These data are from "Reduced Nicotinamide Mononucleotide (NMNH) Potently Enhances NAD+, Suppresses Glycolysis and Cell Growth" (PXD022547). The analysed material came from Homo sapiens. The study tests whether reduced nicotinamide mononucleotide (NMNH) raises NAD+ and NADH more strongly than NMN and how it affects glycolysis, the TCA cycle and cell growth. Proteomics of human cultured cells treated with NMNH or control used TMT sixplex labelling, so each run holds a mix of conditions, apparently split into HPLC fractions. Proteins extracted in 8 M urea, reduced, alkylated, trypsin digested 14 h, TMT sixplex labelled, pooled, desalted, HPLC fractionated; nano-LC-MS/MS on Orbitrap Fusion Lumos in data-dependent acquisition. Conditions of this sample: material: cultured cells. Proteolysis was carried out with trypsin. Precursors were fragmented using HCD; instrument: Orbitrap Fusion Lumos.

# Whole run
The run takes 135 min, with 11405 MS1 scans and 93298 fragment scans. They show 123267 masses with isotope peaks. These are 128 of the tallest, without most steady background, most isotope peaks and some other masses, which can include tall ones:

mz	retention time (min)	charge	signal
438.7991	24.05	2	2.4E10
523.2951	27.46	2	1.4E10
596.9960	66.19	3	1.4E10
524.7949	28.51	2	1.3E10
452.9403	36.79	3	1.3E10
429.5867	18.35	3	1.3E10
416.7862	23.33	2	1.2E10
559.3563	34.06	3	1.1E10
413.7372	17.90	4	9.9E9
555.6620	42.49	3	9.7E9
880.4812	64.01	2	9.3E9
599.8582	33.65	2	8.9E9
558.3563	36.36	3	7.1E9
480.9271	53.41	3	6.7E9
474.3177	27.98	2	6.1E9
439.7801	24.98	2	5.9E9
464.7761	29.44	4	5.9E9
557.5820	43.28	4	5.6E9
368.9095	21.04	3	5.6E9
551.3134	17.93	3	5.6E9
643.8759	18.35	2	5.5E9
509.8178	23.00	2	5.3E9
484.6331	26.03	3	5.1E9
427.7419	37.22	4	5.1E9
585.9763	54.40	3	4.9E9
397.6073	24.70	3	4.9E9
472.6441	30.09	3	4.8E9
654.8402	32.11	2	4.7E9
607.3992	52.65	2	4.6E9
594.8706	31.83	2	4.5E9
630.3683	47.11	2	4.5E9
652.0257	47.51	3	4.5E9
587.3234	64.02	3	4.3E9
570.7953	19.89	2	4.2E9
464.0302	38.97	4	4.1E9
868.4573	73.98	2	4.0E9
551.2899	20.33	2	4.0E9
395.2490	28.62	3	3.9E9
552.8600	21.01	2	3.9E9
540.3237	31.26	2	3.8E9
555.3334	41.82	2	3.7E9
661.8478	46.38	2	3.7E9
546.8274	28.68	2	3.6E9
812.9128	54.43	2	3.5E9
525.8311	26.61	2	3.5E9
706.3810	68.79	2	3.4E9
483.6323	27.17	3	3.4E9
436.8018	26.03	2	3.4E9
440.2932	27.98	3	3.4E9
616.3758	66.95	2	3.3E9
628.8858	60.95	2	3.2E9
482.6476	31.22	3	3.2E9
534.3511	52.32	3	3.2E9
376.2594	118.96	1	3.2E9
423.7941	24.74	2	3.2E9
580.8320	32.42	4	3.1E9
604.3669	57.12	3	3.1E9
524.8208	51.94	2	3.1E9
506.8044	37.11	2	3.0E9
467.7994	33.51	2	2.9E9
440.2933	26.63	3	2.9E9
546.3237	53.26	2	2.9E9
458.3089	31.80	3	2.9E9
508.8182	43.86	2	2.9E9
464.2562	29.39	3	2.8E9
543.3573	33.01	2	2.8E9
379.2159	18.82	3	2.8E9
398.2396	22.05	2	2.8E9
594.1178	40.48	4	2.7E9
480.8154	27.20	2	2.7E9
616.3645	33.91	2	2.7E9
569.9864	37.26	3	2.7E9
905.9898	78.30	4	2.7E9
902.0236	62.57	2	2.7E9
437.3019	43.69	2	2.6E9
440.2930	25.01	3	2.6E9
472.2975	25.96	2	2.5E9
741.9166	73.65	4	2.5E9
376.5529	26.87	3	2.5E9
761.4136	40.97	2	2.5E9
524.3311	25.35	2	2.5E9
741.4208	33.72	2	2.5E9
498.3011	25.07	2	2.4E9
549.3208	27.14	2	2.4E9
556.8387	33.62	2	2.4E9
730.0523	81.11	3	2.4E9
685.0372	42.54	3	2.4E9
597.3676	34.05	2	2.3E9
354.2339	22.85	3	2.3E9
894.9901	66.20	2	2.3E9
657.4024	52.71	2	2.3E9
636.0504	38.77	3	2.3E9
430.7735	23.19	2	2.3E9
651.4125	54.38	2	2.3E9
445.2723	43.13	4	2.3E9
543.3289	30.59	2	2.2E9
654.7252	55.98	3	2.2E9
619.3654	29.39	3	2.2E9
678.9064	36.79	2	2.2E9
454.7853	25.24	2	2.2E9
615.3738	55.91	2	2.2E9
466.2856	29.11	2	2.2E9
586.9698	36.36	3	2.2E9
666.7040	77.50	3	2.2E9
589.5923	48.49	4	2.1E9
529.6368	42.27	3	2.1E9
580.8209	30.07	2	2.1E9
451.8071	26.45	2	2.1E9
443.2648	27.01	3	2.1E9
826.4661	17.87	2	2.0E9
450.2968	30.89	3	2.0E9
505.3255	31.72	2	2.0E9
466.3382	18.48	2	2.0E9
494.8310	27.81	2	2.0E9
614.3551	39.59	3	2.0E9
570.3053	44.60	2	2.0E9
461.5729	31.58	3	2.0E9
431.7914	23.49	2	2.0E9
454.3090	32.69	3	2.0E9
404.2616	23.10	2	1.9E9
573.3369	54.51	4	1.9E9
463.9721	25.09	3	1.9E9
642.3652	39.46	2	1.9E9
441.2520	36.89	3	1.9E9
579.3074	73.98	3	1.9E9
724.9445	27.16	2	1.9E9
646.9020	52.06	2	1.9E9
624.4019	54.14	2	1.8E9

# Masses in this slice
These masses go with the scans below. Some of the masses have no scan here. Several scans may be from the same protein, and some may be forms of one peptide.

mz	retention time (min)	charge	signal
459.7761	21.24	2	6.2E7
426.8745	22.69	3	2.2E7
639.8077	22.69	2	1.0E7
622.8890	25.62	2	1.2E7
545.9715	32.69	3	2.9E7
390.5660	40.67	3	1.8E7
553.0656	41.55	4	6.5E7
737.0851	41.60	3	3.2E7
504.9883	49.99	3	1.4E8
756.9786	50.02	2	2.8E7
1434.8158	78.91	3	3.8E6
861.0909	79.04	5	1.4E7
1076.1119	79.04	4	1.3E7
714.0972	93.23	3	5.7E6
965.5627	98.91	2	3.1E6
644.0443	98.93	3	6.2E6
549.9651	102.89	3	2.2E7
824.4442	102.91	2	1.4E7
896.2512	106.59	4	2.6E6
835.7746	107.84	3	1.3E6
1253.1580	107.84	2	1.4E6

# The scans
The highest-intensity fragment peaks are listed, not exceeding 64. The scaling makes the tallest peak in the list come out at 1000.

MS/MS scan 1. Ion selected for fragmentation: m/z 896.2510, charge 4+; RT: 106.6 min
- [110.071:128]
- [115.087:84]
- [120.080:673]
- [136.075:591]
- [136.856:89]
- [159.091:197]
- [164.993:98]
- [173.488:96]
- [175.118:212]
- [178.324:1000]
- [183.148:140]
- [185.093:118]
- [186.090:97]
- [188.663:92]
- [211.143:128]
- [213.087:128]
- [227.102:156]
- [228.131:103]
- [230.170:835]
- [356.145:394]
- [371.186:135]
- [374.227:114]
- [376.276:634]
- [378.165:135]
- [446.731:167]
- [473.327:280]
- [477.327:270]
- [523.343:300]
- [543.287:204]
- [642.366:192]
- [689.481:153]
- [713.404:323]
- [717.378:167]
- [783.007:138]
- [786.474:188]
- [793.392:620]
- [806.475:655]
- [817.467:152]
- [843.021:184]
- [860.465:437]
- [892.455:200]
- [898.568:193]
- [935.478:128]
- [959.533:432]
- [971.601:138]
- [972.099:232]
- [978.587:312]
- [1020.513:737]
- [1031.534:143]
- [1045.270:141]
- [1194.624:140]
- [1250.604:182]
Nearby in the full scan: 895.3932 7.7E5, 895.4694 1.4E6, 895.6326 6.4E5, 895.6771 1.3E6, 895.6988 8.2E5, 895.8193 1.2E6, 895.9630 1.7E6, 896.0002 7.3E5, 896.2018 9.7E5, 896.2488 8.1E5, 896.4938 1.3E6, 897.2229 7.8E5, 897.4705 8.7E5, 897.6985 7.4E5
Plausible peptides:
1) (tmt)-YAVDDVQYVDEIASVLTSQK(tmt)PSVLLTLR picked at isotope +1 - 0.90
Source protein: Xaa-Pro dipeptidase (PEPD, P12955)
Ion assignments: whole tag (230.170), b_7 (1020.513), b_5 (793.392), imm Y (136.075), y_16 2+ isotope (972.099), y_1 (175.118), b_6 (892.455), y_8 (898.568), y_12 2+ (786.474), y_13 2+ (843.021), y_16 2+ (971.601), int. YVD (378.165)

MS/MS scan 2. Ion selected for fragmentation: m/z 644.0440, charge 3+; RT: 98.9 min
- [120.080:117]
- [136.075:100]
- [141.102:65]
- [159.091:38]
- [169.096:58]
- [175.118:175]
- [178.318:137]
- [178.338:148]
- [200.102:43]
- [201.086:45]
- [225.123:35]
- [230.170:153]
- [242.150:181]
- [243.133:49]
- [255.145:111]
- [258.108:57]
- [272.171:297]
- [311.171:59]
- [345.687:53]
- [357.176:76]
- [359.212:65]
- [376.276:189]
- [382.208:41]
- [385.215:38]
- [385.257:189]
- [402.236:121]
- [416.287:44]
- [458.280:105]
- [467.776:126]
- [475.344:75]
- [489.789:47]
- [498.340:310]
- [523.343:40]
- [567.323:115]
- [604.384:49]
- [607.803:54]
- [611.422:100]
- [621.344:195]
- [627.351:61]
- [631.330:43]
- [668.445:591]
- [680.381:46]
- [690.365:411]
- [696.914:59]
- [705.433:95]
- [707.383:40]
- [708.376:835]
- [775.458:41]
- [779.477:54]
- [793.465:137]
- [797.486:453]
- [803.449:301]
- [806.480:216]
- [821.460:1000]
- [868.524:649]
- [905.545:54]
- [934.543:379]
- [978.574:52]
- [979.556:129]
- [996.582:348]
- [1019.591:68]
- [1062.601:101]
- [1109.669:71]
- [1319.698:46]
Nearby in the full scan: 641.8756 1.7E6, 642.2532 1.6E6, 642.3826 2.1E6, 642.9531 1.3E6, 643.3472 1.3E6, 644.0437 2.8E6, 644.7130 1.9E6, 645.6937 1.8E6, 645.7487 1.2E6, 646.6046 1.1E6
Plausible peptides:
1) (tmt)-EVYSILQAEGILLPR - 0.99
Source protein: Inositol hexakisphosphate and diphosphoinositol-pentakisphosphate kinase 2 (PPIP5K2, O43314)
Ion assignments: b_5 (821.460), b_4 (708.376), y_8 (868.524), y_6 (668.445), y_7 (797.486), b_4-H2O (690.365), b_6 (934.543), y_9 (996.582), y_4 (498.340), b_5-H2O (803.449), y_2 (272.171), b_3 (621.344), y_3 (385.257), int. LQ (242.150), y_1 (175.118), whole tag (230.170), a_5 (793.465), y_9-NH3 (979.556), y_2-NH3 (255.145), b_2 (458.280), b_7 (1062.601), y_5 (611.422), imm Y (136.075), y_10 (1109.669), b_1 (359.212), int. AEG (258.108), y_7-H2O (779.477), y_9-H2O (978.574), y_9-H2O 2+ (489.789), a_4 (680.381), b_10 (1319.698), int. AE (201.086), int. QA (200.102)

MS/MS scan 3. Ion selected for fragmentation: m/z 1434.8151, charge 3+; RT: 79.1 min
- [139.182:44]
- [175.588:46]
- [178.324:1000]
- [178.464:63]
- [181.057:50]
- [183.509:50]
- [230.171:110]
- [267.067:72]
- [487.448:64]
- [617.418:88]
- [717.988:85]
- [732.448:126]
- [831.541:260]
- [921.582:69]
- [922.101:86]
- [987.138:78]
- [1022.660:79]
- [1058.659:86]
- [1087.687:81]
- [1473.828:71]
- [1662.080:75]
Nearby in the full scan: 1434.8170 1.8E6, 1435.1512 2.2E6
Plausible peptides:
1) (tmt)-RK(tmt)PVLPALTINPTIAEGPSPTSEGASEANLVDLQK(tmt) picked at isotope +1 - 0.60
2) other - 0.40
Source protein: Dual specificity mitogen-activated protein kinase kinase 2 (MAP2K2, P36507), if the peptide is right
Ion assignments: b_11 2+ (831.541), y_4 (732.448), whole tag (230.171), y_3 (617.418), y_7 (1058.659), b_9 2+ (717.988), b_15 2+ (1022.660), b_14 2+ (987.138), b_11 (1662.080), y_12 (1473.828), b_13-H2O 2+ (921.582)

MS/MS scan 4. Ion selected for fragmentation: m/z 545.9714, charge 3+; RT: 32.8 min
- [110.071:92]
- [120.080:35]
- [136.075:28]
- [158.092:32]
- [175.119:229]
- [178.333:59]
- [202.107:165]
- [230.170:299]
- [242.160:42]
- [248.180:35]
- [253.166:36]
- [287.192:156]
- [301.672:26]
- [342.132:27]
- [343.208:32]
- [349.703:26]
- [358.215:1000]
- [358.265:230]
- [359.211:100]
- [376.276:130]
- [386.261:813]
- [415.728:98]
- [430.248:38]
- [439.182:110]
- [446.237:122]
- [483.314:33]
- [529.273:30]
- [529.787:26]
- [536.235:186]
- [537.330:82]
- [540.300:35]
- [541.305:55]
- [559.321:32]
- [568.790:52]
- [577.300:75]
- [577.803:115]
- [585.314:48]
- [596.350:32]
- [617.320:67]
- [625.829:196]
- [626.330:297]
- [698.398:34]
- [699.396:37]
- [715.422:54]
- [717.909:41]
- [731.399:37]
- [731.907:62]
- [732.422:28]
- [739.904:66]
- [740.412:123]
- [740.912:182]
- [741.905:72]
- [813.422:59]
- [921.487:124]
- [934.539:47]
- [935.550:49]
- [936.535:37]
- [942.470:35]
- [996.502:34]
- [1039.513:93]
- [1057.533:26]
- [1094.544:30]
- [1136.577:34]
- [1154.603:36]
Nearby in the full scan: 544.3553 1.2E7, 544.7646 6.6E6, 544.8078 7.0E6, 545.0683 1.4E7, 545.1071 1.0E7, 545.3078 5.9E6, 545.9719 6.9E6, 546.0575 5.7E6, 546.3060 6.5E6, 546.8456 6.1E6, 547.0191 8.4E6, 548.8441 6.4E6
Plausible peptides:
1) (tmt)-GVPPPEDLRSPSR - 0.99
Source protein: Pleckstrin homology domain-containing family A member 6 (PLEKHA6, Q9Y2H5)
Ion assignments: y_6 2+ (358.215), b_2 (386.261), whole tag (230.170), y_11 2+ isotope (626.330), a_2 (358.265), y_1 (175.119), y_11 2+ (625.829), int. PPPED (536.235), b_1 (287.192), b_7 (921.487), y_4 (446.237), int. PPED (439.182), y_7 2+ (415.728), y_9-NH3 (1039.513), y_10 2+ (577.300), y_11-NH3 2+ (617.320), b_12 2+ isotope (731.907), y_7-NH3 (813.422), y_6 (715.422), y_10-NH3 2+ (568.790), y_5-NH3 (585.314), b_12 2+ (731.399), y_8-NH3 (942.470), parent-NH3 3+ (540.300), y_10-NH3 (1136.577), y_6-NH3 (698.398), b_3 (483.314), y_1-NH3 (158.092), int. PED (342.132), y_6-NH3 2+ (349.703), y_5 2+ (301.672)

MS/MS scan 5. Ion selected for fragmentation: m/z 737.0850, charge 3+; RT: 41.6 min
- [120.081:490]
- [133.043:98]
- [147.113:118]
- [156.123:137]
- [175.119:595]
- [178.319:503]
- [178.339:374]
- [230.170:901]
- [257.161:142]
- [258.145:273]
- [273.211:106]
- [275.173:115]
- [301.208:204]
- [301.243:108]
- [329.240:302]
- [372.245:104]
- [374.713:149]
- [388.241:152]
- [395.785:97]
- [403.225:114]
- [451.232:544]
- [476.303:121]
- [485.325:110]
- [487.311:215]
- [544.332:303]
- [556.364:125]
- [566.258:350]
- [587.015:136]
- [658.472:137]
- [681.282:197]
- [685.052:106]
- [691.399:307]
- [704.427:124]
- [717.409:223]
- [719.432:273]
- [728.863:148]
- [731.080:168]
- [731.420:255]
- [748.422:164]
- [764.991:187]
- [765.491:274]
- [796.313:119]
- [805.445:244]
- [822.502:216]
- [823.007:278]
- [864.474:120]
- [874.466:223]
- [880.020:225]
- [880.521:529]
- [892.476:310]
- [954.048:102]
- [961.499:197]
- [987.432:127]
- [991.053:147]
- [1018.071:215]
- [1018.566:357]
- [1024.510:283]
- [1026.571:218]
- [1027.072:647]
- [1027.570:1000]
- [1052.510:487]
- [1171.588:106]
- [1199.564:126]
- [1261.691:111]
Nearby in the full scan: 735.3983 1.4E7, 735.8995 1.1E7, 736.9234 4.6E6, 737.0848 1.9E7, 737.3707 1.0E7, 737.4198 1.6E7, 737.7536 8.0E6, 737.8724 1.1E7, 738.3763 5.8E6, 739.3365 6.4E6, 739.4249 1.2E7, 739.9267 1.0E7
Plausible peptides:
1) (tmt)-AK(tmt)VGELK(tmt)DDDFER - 0.99
Source protein: Dual specificity mitogen-activated protein kinase kinase 2 (MAP2K2, P36507)
Ion assignments: whole tag (230.170), y_1 (175.119), y_3 (451.232), imm F (120.081), b_12 2+ isotope (1018.566), y_4 (566.258), b_9 2+ isotope (823.007), b_8 2+ isotope (765.491), parent-H2O 3+ isotope (731.420), b_10 2+ (880.020), b_9 2+ (822.502), b_12 2+ (1018.071), b_1 (301.208), y_5 (681.282), b_8 2+ (764.991), parent-H2O 3+ (731.080), b_2 (658.472), y_6 (796.313), a_1 (273.211)

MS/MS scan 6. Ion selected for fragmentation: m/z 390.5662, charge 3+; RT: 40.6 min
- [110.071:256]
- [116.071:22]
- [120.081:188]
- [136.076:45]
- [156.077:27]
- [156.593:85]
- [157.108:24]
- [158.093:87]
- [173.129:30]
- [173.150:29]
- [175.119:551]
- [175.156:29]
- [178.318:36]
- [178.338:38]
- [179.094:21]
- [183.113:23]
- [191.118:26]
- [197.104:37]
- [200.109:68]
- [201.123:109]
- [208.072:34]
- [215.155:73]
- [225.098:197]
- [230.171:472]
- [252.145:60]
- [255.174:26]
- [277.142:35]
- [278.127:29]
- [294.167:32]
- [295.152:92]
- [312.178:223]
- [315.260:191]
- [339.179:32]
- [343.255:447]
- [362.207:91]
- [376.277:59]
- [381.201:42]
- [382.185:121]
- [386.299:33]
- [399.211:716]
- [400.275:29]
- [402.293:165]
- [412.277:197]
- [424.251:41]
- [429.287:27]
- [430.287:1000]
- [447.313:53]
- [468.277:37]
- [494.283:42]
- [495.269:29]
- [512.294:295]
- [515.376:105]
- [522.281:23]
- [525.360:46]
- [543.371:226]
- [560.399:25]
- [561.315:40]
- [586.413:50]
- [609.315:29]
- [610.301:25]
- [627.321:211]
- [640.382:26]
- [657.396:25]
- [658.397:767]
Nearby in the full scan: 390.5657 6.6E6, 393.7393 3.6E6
Plausible peptides:
1) (tmt)-LSLDLSHR - 0.99
Source protein: Disks large homolog 5 (DLG5, Q8TDM6)
Ion assignments: b_2 (430.287), b_4 (658.397), y_3 (399.211), y_1 (175.119), whole tag (230.171), b_1 (343.255), y_4 (512.294), imm H (110.071), b_3 (543.371), y_2 (312.178), y_5 (627.321), b_2-H2O (412.277), int. SH (225.098), a_1 (315.260), a_2 (402.293), y_3-NH3 (382.185), int. SL (201.123), a_3 (515.376), y_2-NH3 (295.152), y_1-NH3 (158.093), y_2 2+ (156.593), y_3 2+ (200.109), b_3-H2O (525.360), y_4-H2O (494.283), y_3-H2O (381.201), int. SH-CO (197.104), y_2-H2O (294.167), int. SL-CO (173.129), y_4-NH3 (495.269), y_5-H2O (609.315), b_4-H2O (640.382), y_5-NH3 (610.301), y_1-H2O (157.108), int. SL-H2O (183.113)

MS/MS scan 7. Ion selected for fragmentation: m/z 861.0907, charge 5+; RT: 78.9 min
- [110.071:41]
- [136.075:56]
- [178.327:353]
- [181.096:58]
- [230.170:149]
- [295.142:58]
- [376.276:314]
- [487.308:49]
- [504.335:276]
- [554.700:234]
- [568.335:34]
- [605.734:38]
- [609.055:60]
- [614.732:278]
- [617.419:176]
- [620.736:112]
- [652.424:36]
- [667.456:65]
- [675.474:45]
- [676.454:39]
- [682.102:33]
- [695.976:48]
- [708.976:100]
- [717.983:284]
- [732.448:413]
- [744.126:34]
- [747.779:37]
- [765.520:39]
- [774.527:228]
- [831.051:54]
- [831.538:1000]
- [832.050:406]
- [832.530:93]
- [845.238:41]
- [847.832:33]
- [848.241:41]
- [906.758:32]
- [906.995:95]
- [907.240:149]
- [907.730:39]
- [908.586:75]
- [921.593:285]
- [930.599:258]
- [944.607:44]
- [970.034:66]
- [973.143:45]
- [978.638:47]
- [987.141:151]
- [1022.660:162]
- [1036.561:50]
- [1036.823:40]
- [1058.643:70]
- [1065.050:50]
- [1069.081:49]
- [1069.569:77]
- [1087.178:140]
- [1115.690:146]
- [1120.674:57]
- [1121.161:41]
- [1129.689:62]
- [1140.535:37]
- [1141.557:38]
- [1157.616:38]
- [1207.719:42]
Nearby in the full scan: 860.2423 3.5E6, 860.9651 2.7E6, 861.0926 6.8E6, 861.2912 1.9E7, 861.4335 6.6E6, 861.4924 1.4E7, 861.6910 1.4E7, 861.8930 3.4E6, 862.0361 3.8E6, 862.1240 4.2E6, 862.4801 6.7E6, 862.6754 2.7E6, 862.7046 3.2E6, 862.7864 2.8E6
Plausible peptides:
1) (tmt)-RK(tmt)PVLPALTINPTIAEGPSPTSEGASEANLVDLQK(tmt) - 0.99
Source protein: Dual specificity mitogen-activated protein kinase kinase 2 (MAP2K2, P36507)
Ion assignments: b_11 2+ (831.538), y_4 (732.448), y_1 (376.276), b_13-H2O 2+ (921.593), b_9 2+ (717.983), y_2 (504.335), b_13 2+ (930.599), b_11 3+ (554.700), b_10 2+ (774.527), y_3 (617.419), b_15 2+ (1022.660), b_14 2+ (987.141), whole tag (230.170), b_17 2+ (1115.690), b_16 2+ (1087.178), b_13 3+ (620.736), b_9-H2O 2+ (708.976), y_7 (1058.643), b_8 2+ (667.456), y_8 (1129.689), y_19 2+ (1065.050), y_2-NH3 (487.308), b_14-NH3 2+ (978.638), y_6 (944.607), b_19 2+ (1207.719), b_10-H2O 2+ (765.520), b_17 3+ (744.126), b_15 3+ (682.102)

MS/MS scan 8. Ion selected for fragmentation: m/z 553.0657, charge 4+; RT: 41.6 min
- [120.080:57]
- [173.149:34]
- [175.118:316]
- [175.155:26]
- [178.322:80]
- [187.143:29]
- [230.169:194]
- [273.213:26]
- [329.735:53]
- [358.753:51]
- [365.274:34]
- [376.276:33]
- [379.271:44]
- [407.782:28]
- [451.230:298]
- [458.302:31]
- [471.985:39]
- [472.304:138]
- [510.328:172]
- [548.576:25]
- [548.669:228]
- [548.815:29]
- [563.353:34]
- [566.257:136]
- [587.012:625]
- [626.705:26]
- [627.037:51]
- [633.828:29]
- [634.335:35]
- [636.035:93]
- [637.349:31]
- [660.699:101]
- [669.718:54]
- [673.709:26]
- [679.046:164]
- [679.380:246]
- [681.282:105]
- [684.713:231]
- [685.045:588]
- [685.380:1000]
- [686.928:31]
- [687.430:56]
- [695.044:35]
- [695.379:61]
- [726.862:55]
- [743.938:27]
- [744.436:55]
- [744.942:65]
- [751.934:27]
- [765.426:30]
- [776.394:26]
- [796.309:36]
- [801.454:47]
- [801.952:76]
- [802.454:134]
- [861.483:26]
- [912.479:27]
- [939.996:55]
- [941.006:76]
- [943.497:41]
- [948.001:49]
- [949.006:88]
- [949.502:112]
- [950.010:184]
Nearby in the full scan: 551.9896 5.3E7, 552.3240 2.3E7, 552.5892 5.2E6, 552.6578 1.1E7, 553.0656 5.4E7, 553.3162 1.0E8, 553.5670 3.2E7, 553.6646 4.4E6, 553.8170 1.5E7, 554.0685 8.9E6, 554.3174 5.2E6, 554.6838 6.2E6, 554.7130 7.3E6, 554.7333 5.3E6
Same neutral mass as scan 5, at another charge and at about the same time. Shared peaks include scan 5's y_1, y_3, y_4, y_5 and y_6.
Plausible peptides:
1) (tmt)-AK(tmt)VGELK(tmt)DDDFER - 0.99
Source protein: Dual specificity mitogen-activated protein kinase kinase 2 (MAP2K2, P36507)
Ion assignments: b_10 3+ (587.012), y_1 (175.118), y_3 (451.230), b_12 3+ isotope (679.380), b_9 3+ (548.669), whole tag (230.169), b_8 3+ (510.328), b_12 3+ (679.046), b_5 2+ (472.304), y_4 (566.257), y_5 (681.282), b_11 3+ (636.035), imm F (120.080), y_10 2+ (726.862), b_2 2+ (329.735), b_3 2+ (379.271), b_7 3+ (471.985), y_6 (796.309), y_8 2+ isotope (634.335), parent-NH3 4+ (548.815), y_8 2+ (633.828), b_4 2+ (407.782), a_1 (273.213), y_11 2+ (776.394)

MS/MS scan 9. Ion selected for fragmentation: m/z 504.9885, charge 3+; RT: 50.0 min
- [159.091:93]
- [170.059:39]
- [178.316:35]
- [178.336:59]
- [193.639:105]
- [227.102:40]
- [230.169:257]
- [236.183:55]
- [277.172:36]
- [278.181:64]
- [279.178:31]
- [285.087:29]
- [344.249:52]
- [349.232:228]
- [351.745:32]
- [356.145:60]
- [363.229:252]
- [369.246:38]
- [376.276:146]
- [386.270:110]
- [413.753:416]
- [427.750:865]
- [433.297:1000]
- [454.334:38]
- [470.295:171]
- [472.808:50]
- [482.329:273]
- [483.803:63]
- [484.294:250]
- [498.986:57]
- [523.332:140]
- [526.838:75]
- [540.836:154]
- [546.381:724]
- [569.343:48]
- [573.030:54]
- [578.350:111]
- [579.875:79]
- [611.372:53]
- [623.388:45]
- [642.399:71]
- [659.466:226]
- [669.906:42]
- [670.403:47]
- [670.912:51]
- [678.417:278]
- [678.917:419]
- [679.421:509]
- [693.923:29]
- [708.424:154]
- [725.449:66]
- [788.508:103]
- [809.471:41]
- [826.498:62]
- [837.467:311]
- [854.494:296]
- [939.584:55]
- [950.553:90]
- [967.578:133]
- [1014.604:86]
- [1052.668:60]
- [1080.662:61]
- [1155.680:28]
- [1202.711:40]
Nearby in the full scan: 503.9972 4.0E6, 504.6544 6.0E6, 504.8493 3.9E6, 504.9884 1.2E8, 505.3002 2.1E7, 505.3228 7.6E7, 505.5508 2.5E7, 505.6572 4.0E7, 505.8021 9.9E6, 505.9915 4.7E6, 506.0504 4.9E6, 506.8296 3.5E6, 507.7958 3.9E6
Plausible peptides:
1) (tmt)-RIPEEILGK(tmt) - 0.99
Source protein: Dual specificity mitogen-activated protein kinase kinase 2 (MAP2K2, P36507)
Ion assignments: y_2 (433.297), b_5 2+ (427.750), y_3 (546.381), b_5-NH3 (837.467), b_5 (854.494), b_2-NH3 (482.329), whole tag (230.169), b_4 2+ (363.229), b_6 2+ (484.294), y_4 (659.466), b_4-NH3 (708.424), b_7 2+ (540.836), y_1 (376.276), b_6 (967.578), b_1 (386.270), b_1 2+ (193.639), y_5 (788.508), b_6-NH3 (950.553), y_7 (1014.604), b_4 (725.449), a_5 (826.498), b_7 (1080.662), a_7 (1052.668), int. PEE (356.145), parent-H2O 3+ (498.986), a_6 (939.584), b_8 2+ (569.343), int. PE (227.102)

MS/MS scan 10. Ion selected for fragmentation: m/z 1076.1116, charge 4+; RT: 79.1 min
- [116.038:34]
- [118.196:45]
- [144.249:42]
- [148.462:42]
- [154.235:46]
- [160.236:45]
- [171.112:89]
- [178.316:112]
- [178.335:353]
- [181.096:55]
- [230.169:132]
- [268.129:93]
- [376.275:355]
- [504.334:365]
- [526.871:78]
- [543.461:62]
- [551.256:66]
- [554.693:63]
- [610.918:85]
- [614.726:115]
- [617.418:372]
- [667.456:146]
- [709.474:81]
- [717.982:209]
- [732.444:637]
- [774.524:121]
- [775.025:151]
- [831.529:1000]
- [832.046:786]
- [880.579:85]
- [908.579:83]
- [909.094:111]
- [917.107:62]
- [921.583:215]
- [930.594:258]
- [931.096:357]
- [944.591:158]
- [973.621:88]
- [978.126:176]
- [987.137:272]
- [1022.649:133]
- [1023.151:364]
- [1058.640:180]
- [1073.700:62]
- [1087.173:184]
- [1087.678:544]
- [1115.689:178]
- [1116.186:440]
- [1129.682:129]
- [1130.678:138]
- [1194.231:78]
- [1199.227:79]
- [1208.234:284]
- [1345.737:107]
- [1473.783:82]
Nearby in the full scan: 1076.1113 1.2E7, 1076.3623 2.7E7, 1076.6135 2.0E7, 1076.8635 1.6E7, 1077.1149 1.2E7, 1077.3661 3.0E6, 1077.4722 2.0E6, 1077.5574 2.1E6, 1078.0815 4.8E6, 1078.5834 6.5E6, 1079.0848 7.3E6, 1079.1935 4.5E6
Same neutral mass as scan 7, at another charge and at about the same time. Recurring here: scan 7's b_17 2+, y_1, y_2, y_3, y_4, y_6, y_7 and y_8.
Plausible peptides:
1) (tmt)-RK(tmt)PVLPALTINPTIAEGPSPTSEGASEANLVDLQK(tmt) - 0.99
Source protein: Dual specificity mitogen-activated protein kinase kinase 2 (MAP2K2, P36507)
Ion assignments: y_4 (732.444), b_17 2+ isotope (1116.186), y_3 (617.418), y_2 (504.334), b_13 2+ isotope (931.096), y_1 (376.275), b_14 2+ (987.137), b_13 2+ (930.594), b_13-H2O 2+ (921.583), b_9 2+ (717.982), b_16 2+ (1087.173), y_7 (1058.640), b_17 2+ (1115.689), b_14-H2O 2+ (978.126), y_6 (944.591), b_10 2+ isotope (775.025), b_8 2+ (667.456), y_8 isotope (1130.678), b_15 2+ (1022.649), whole tag (230.169), y_8 (1129.682), b_10 2+ (774.524), y_10 (1345.737), b_7 2+ (610.918), b_9-NH3 2+ (709.474), b_19-NH3 2+ (1199.227), b_5 2+ (526.871), b_11 3+ (554.693)

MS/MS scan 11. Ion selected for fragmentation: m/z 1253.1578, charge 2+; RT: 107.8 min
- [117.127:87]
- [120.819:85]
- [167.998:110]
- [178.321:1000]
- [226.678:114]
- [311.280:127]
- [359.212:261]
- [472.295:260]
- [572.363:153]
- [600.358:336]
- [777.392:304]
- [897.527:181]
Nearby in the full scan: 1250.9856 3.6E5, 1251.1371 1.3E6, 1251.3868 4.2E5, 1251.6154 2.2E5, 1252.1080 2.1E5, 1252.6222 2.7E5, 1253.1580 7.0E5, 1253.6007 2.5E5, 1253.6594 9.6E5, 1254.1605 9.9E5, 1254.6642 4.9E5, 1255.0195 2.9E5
Plausible peptides:
1) (tmt)-ELQPSIIFIDEVDSLLC(cam)ER - 0.90
Source protein: Spastin (SPAST, Q9UBP0)
Ion assignments: b_3 (600.358), y_6 (777.392), b_1 (359.212), b_2 (472.295), b_6 (897.527), a_3 (572.363)

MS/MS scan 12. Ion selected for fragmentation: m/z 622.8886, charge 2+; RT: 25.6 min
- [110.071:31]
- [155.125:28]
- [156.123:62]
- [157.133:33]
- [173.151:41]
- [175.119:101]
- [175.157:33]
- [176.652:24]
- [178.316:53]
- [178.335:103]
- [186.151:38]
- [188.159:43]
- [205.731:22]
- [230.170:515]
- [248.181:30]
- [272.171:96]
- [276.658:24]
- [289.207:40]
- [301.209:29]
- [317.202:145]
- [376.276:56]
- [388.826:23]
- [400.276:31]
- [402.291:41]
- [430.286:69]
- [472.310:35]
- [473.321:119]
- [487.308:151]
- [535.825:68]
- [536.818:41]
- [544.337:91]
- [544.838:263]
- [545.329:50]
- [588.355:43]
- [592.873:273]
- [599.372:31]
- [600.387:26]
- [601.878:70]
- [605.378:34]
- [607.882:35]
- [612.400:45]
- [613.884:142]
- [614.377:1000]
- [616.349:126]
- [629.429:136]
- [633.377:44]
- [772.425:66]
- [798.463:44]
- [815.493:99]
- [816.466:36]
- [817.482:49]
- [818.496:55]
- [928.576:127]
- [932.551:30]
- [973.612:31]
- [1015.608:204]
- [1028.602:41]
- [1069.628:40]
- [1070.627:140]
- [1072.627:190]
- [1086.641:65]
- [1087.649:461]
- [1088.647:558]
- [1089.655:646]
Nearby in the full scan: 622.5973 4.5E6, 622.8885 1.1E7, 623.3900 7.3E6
Plausible peptides:
1) (tmt)-SLGEK(tmt)PR - 0.99
Source protein: Myb-binding protein 1A (MYBBP1A, Q9BQG0)
Ion assignments: parent-NH3 2+ (614.377), whole tag (230.170), b_3 (487.308), b_1 (317.202), parent-H2O 2+ (613.884), y_3 (629.429), y_6 (928.576), b_4 (616.349), y_1 (175.119), y_5 (815.493), y_2 (272.171), b_2 (430.286), y_3-NH3 (612.400), y_5-NH3 (798.463), a_4 (588.355), a_2 (402.291), a_1 (289.207), b_5 (973.612)

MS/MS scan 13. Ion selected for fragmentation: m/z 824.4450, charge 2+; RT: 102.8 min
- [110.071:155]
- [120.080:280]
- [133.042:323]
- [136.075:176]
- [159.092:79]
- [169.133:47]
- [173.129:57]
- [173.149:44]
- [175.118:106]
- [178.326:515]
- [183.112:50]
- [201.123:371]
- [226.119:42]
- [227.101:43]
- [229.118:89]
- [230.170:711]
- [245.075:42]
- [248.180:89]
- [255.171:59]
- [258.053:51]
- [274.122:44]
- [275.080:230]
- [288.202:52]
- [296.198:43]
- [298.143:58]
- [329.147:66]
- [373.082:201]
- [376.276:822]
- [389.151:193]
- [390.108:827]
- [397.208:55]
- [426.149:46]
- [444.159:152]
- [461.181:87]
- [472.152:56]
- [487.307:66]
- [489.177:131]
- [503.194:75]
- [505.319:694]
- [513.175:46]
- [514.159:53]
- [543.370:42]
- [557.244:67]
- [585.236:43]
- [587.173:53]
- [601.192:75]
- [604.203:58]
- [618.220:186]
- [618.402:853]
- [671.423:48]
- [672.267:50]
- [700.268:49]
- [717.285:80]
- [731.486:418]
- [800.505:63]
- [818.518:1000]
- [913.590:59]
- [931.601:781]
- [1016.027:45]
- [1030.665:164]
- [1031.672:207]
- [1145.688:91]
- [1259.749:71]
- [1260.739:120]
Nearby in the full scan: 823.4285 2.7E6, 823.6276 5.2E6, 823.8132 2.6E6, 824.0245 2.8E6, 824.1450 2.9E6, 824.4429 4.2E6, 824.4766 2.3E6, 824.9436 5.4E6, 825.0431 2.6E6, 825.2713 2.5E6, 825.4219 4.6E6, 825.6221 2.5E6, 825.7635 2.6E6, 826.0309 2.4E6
Plausible peptides:
1) DIC(cam)NDVLSLLEK(tmt) - 0.99
Source protein: 14-3-3 protein zeta/delta (YWHAZ, P63104)
Ion assignments: y_5 (818.518), y_3 (618.402), int. C(cam)ND (390.108), y_1 (376.276), y_6 (931.601), whole tag (230.170), y_2 (505.319), y_4 (731.486), a_2 (201.123), imm C(cam) (133.042), int. C(cam)N (275.080), y_7 isotope (1031.672), b_3 (389.151), b_5 (618.220), y_7 (1030.665), int. C(cam)NDV (489.177), y_8 (1145.688), b_2 (229.118), b_6 (717.285), b_5-NH3 (601.192), b_4 (503.194), y_9 (1259.749), int. NDV (329.147), y_2-H2O (487.307), y_5-H2O (800.505), y_6-H2O (913.590), b_6-NH3 (700.268), int. IC(cam) (274.122)

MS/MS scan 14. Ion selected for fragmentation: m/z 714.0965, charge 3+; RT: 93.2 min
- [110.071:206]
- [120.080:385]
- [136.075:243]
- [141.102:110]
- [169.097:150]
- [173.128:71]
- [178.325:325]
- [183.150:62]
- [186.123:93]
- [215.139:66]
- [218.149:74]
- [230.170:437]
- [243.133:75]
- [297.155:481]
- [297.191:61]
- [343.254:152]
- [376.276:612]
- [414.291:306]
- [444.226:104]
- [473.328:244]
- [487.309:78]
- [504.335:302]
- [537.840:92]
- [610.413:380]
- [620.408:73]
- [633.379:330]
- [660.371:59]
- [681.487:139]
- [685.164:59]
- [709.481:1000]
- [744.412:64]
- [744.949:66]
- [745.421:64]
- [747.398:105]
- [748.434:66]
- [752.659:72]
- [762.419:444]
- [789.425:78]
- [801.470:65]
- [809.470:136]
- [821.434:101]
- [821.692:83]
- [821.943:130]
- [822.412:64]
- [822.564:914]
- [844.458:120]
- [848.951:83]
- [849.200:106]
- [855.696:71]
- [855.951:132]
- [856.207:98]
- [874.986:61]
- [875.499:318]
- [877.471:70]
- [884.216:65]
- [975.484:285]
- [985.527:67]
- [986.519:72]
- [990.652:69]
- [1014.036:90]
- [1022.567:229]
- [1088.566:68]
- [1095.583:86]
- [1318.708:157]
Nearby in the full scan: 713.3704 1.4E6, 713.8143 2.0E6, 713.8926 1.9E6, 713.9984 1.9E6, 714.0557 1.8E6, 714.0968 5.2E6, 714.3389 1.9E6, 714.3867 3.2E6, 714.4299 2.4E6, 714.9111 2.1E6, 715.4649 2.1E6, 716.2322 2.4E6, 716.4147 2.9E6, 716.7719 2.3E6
Plausible peptides:
1) (tmt)-LAPVVIPAQFLEEQK(tmt) - 0.99
Source protein: Disks large homolog 5 (DLG5, Q8TDM6)
Ion assignments: b_5 (709.481), b_6 (822.564), y_1 (376.276), int. PAQ (297.155), y_4 (762.419), whole tag (230.170), imm F (120.080), b_4 (610.413), y_3 (633.379), y_5 (875.499), b_2 (414.291), y_2 (504.335), y_6 (1022.567), b_1 (343.254), int. AP (169.097), a_5 (681.487), int. AP-CO (141.102), int. PAQF (444.226), y_2-NH3 (487.309), int. LE (243.133), b_8 (990.652), int. LE-CO (215.139), y_4-H2O (744.412)

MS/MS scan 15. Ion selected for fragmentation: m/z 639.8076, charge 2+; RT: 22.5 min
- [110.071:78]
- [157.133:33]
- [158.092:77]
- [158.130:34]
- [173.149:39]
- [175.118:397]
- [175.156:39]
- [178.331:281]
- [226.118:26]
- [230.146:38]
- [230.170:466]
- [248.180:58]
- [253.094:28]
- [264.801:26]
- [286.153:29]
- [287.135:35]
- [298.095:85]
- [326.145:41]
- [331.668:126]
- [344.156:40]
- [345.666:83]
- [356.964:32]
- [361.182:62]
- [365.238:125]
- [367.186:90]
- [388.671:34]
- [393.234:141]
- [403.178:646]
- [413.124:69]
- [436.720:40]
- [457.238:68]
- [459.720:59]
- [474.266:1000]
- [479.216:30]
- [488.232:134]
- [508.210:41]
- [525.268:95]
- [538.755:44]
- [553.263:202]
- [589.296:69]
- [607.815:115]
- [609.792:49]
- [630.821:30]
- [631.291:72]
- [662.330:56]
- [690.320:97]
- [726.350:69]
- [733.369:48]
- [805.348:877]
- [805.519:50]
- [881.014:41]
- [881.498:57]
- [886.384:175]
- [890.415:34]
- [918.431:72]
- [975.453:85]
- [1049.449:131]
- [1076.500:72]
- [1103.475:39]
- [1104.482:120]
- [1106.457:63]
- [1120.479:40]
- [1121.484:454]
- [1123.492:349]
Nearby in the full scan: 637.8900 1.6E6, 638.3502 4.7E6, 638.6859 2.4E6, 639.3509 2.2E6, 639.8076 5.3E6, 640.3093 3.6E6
Plausible peptides:
1) (tmt)-YC(cam)HDLGER - 0.99
Source protein: Myb-binding protein 1A (MYBBP1A, Q9BQG0)
Ion assignments: y_4 (474.266), b_4 (805.348), b_4 2+ (403.178), whole tag (230.170), y_1 (175.118), b_2 (553.263), y_7 (886.384), b_1 (393.234), b_6 2+ (488.232), a_1 (365.238), b_3 (690.320), a_2 (525.268), int. C(cam)H (298.095), b_6 (975.453), imm H (110.071), y_1-NH3 (158.092), parent-NH3 2+ (631.291), b_5 (918.431), int. C(cam)HD (413.124), y_6 (726.350), y_5 (589.296), y_4-NH3 (457.238), y_3 (361.182), b_5 2+ (459.720), a_3 (662.330), y_3-NH3 (344.156), y_2-NH3 (287.135), y_2-H2O (286.153), int. HD (253.094)

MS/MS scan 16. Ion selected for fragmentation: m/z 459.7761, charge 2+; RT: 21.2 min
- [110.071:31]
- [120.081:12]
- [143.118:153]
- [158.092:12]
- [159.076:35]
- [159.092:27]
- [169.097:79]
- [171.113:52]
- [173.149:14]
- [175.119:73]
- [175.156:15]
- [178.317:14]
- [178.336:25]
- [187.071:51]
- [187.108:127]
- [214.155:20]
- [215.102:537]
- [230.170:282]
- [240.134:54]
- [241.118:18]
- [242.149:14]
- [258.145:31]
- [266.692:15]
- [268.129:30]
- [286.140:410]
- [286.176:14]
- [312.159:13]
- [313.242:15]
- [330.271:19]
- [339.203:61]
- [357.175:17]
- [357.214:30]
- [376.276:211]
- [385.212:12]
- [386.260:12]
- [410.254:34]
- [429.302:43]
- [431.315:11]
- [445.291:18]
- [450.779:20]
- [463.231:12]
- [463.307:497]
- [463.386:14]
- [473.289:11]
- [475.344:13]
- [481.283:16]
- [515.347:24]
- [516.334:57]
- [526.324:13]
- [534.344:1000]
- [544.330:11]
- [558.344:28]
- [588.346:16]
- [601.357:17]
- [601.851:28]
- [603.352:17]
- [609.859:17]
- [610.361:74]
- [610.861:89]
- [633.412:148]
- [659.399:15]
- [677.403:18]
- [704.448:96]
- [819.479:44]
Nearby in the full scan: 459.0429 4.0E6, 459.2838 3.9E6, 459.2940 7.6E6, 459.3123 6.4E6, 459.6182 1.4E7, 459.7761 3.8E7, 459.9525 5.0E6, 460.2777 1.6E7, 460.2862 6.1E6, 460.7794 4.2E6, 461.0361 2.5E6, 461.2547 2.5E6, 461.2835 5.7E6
Plausible peptides:
1) VDAVASK(tmt) - 0.99
Source protein: Charged multivesicular body protein 1a (CHMP1A, Q9HD42) (or a close relative)
Ion assignments: y_3 (534.344), b_2 (215.102), y_2 (463.307), b_3 (286.140), whole tag (230.170), y_1 (376.276), int. AV-CO (143.118), y_4 (633.412), a_2 (187.108), y_5 (704.448), y_3-H2O (516.334), int. AV (171.113), int. DA (187.071), y_6 (819.479), int. AS (159.076), a_3 (258.145), b_3-H2O (268.129), a_4 (357.214), int. DAVA (357.175), int. AVA (242.149), b_4 (385.212)

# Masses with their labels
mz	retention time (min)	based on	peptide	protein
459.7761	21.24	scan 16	VDAVASK(tmt)	CHMP1A (or a close relative)
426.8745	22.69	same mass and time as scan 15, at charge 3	(tmt)-YC(cam)HDLGER	MYBBP1A
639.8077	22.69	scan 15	(tmt)-YC(cam)HDLGER	MYBBP1A
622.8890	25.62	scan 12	(tmt)-SLGEK(tmt)PR	MYBBP1A
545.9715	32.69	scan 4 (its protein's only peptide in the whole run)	(tmt)-GVPPPEDLRSPSR	PLEKHA6 (rests on one peptide)
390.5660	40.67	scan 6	(tmt)-LSLDLSHR	DLG5
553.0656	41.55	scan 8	(tmt)-AK(tmt)VGELK(tmt)DDDFER	MAP2K2
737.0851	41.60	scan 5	(tmt)-AK(tmt)VGELK(tmt)DDDFER	MAP2K2
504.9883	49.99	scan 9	(tmt)-RIPEEILGK(tmt)	MAP2K2
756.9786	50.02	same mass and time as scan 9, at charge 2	(tmt)-RIPEEILGK(tmt)	MAP2K2
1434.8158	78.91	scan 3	(tmt)-RK(tmt)PVLPALTINPTIAEGPSPTSEGASEANLVDLQK(tmt) picked at isotope +1 (uncertain)	MAP2K2, if the peptide is right
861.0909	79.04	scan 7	(tmt)-RK(tmt)PVLPALTINPTIAEGPSPTSEGASEANLVDLQK(tmt)	MAP2K2
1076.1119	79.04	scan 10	(tmt)-RK(tmt)PVLPALTINPTIAEGPSPTSEGASEANLVDLQK(tmt)	MAP2K2
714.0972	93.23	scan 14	(tmt)-LAPVVIPAQFLEEQK(tmt)	DLG5
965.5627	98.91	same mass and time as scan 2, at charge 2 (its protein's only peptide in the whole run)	(tmt)-EVYSILQAEGILLPR	PPIP5K2 (rests on one peptide)
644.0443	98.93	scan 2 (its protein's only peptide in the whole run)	(tmt)-EVYSILQAEGILLPR	PPIP5K2 (rests on one peptide)
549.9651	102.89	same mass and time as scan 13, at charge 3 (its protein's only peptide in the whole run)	DIC(cam)NDVLSLLEK(tmt)	YWHAZ (rests on one peptide)
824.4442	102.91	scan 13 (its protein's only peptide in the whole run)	DIC(cam)NDVLSLLEK(tmt)	YWHAZ (rests on one peptide)
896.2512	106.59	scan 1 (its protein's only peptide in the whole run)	(tmt)-YAVDDVQYVDEIASVLTSQK(tmt)PSVLLTLR picked at isotope +1	PEPD (rests on one peptide)
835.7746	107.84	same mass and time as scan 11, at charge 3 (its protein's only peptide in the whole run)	(tmt)-ELQPSIIFIDEVDSLLC(cam)ER	SPAST (rests on one peptide)
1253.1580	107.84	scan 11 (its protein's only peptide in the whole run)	(tmt)-ELQPSIIFIDEVDSLLC(cam)ER	SPAST (rests on one peptide)

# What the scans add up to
- Scans 5, 7, 8, 9 and 10: 3 peptides of Dual specificity mitogen-activated protein kinase kinase 2 (MAP2K2, P36507). These scans cover residues 5-39, 62-74 and 164-172 of its 400 residues. Scan 3 may belong here too.
- Scans 6 and 14: 2 peptides of Disks large homolog 5 (DLG5, Q8TDM6). These scans cover residues 1123-1137 and 1231-1238 of its 1919 residues.
- Scans 12 and 15: 2 peptides of Myb-binding protein 1A (MYBBP1A, Q9BQG0). These scans cover residues 627-633 and 889-896 of its 1328 residues.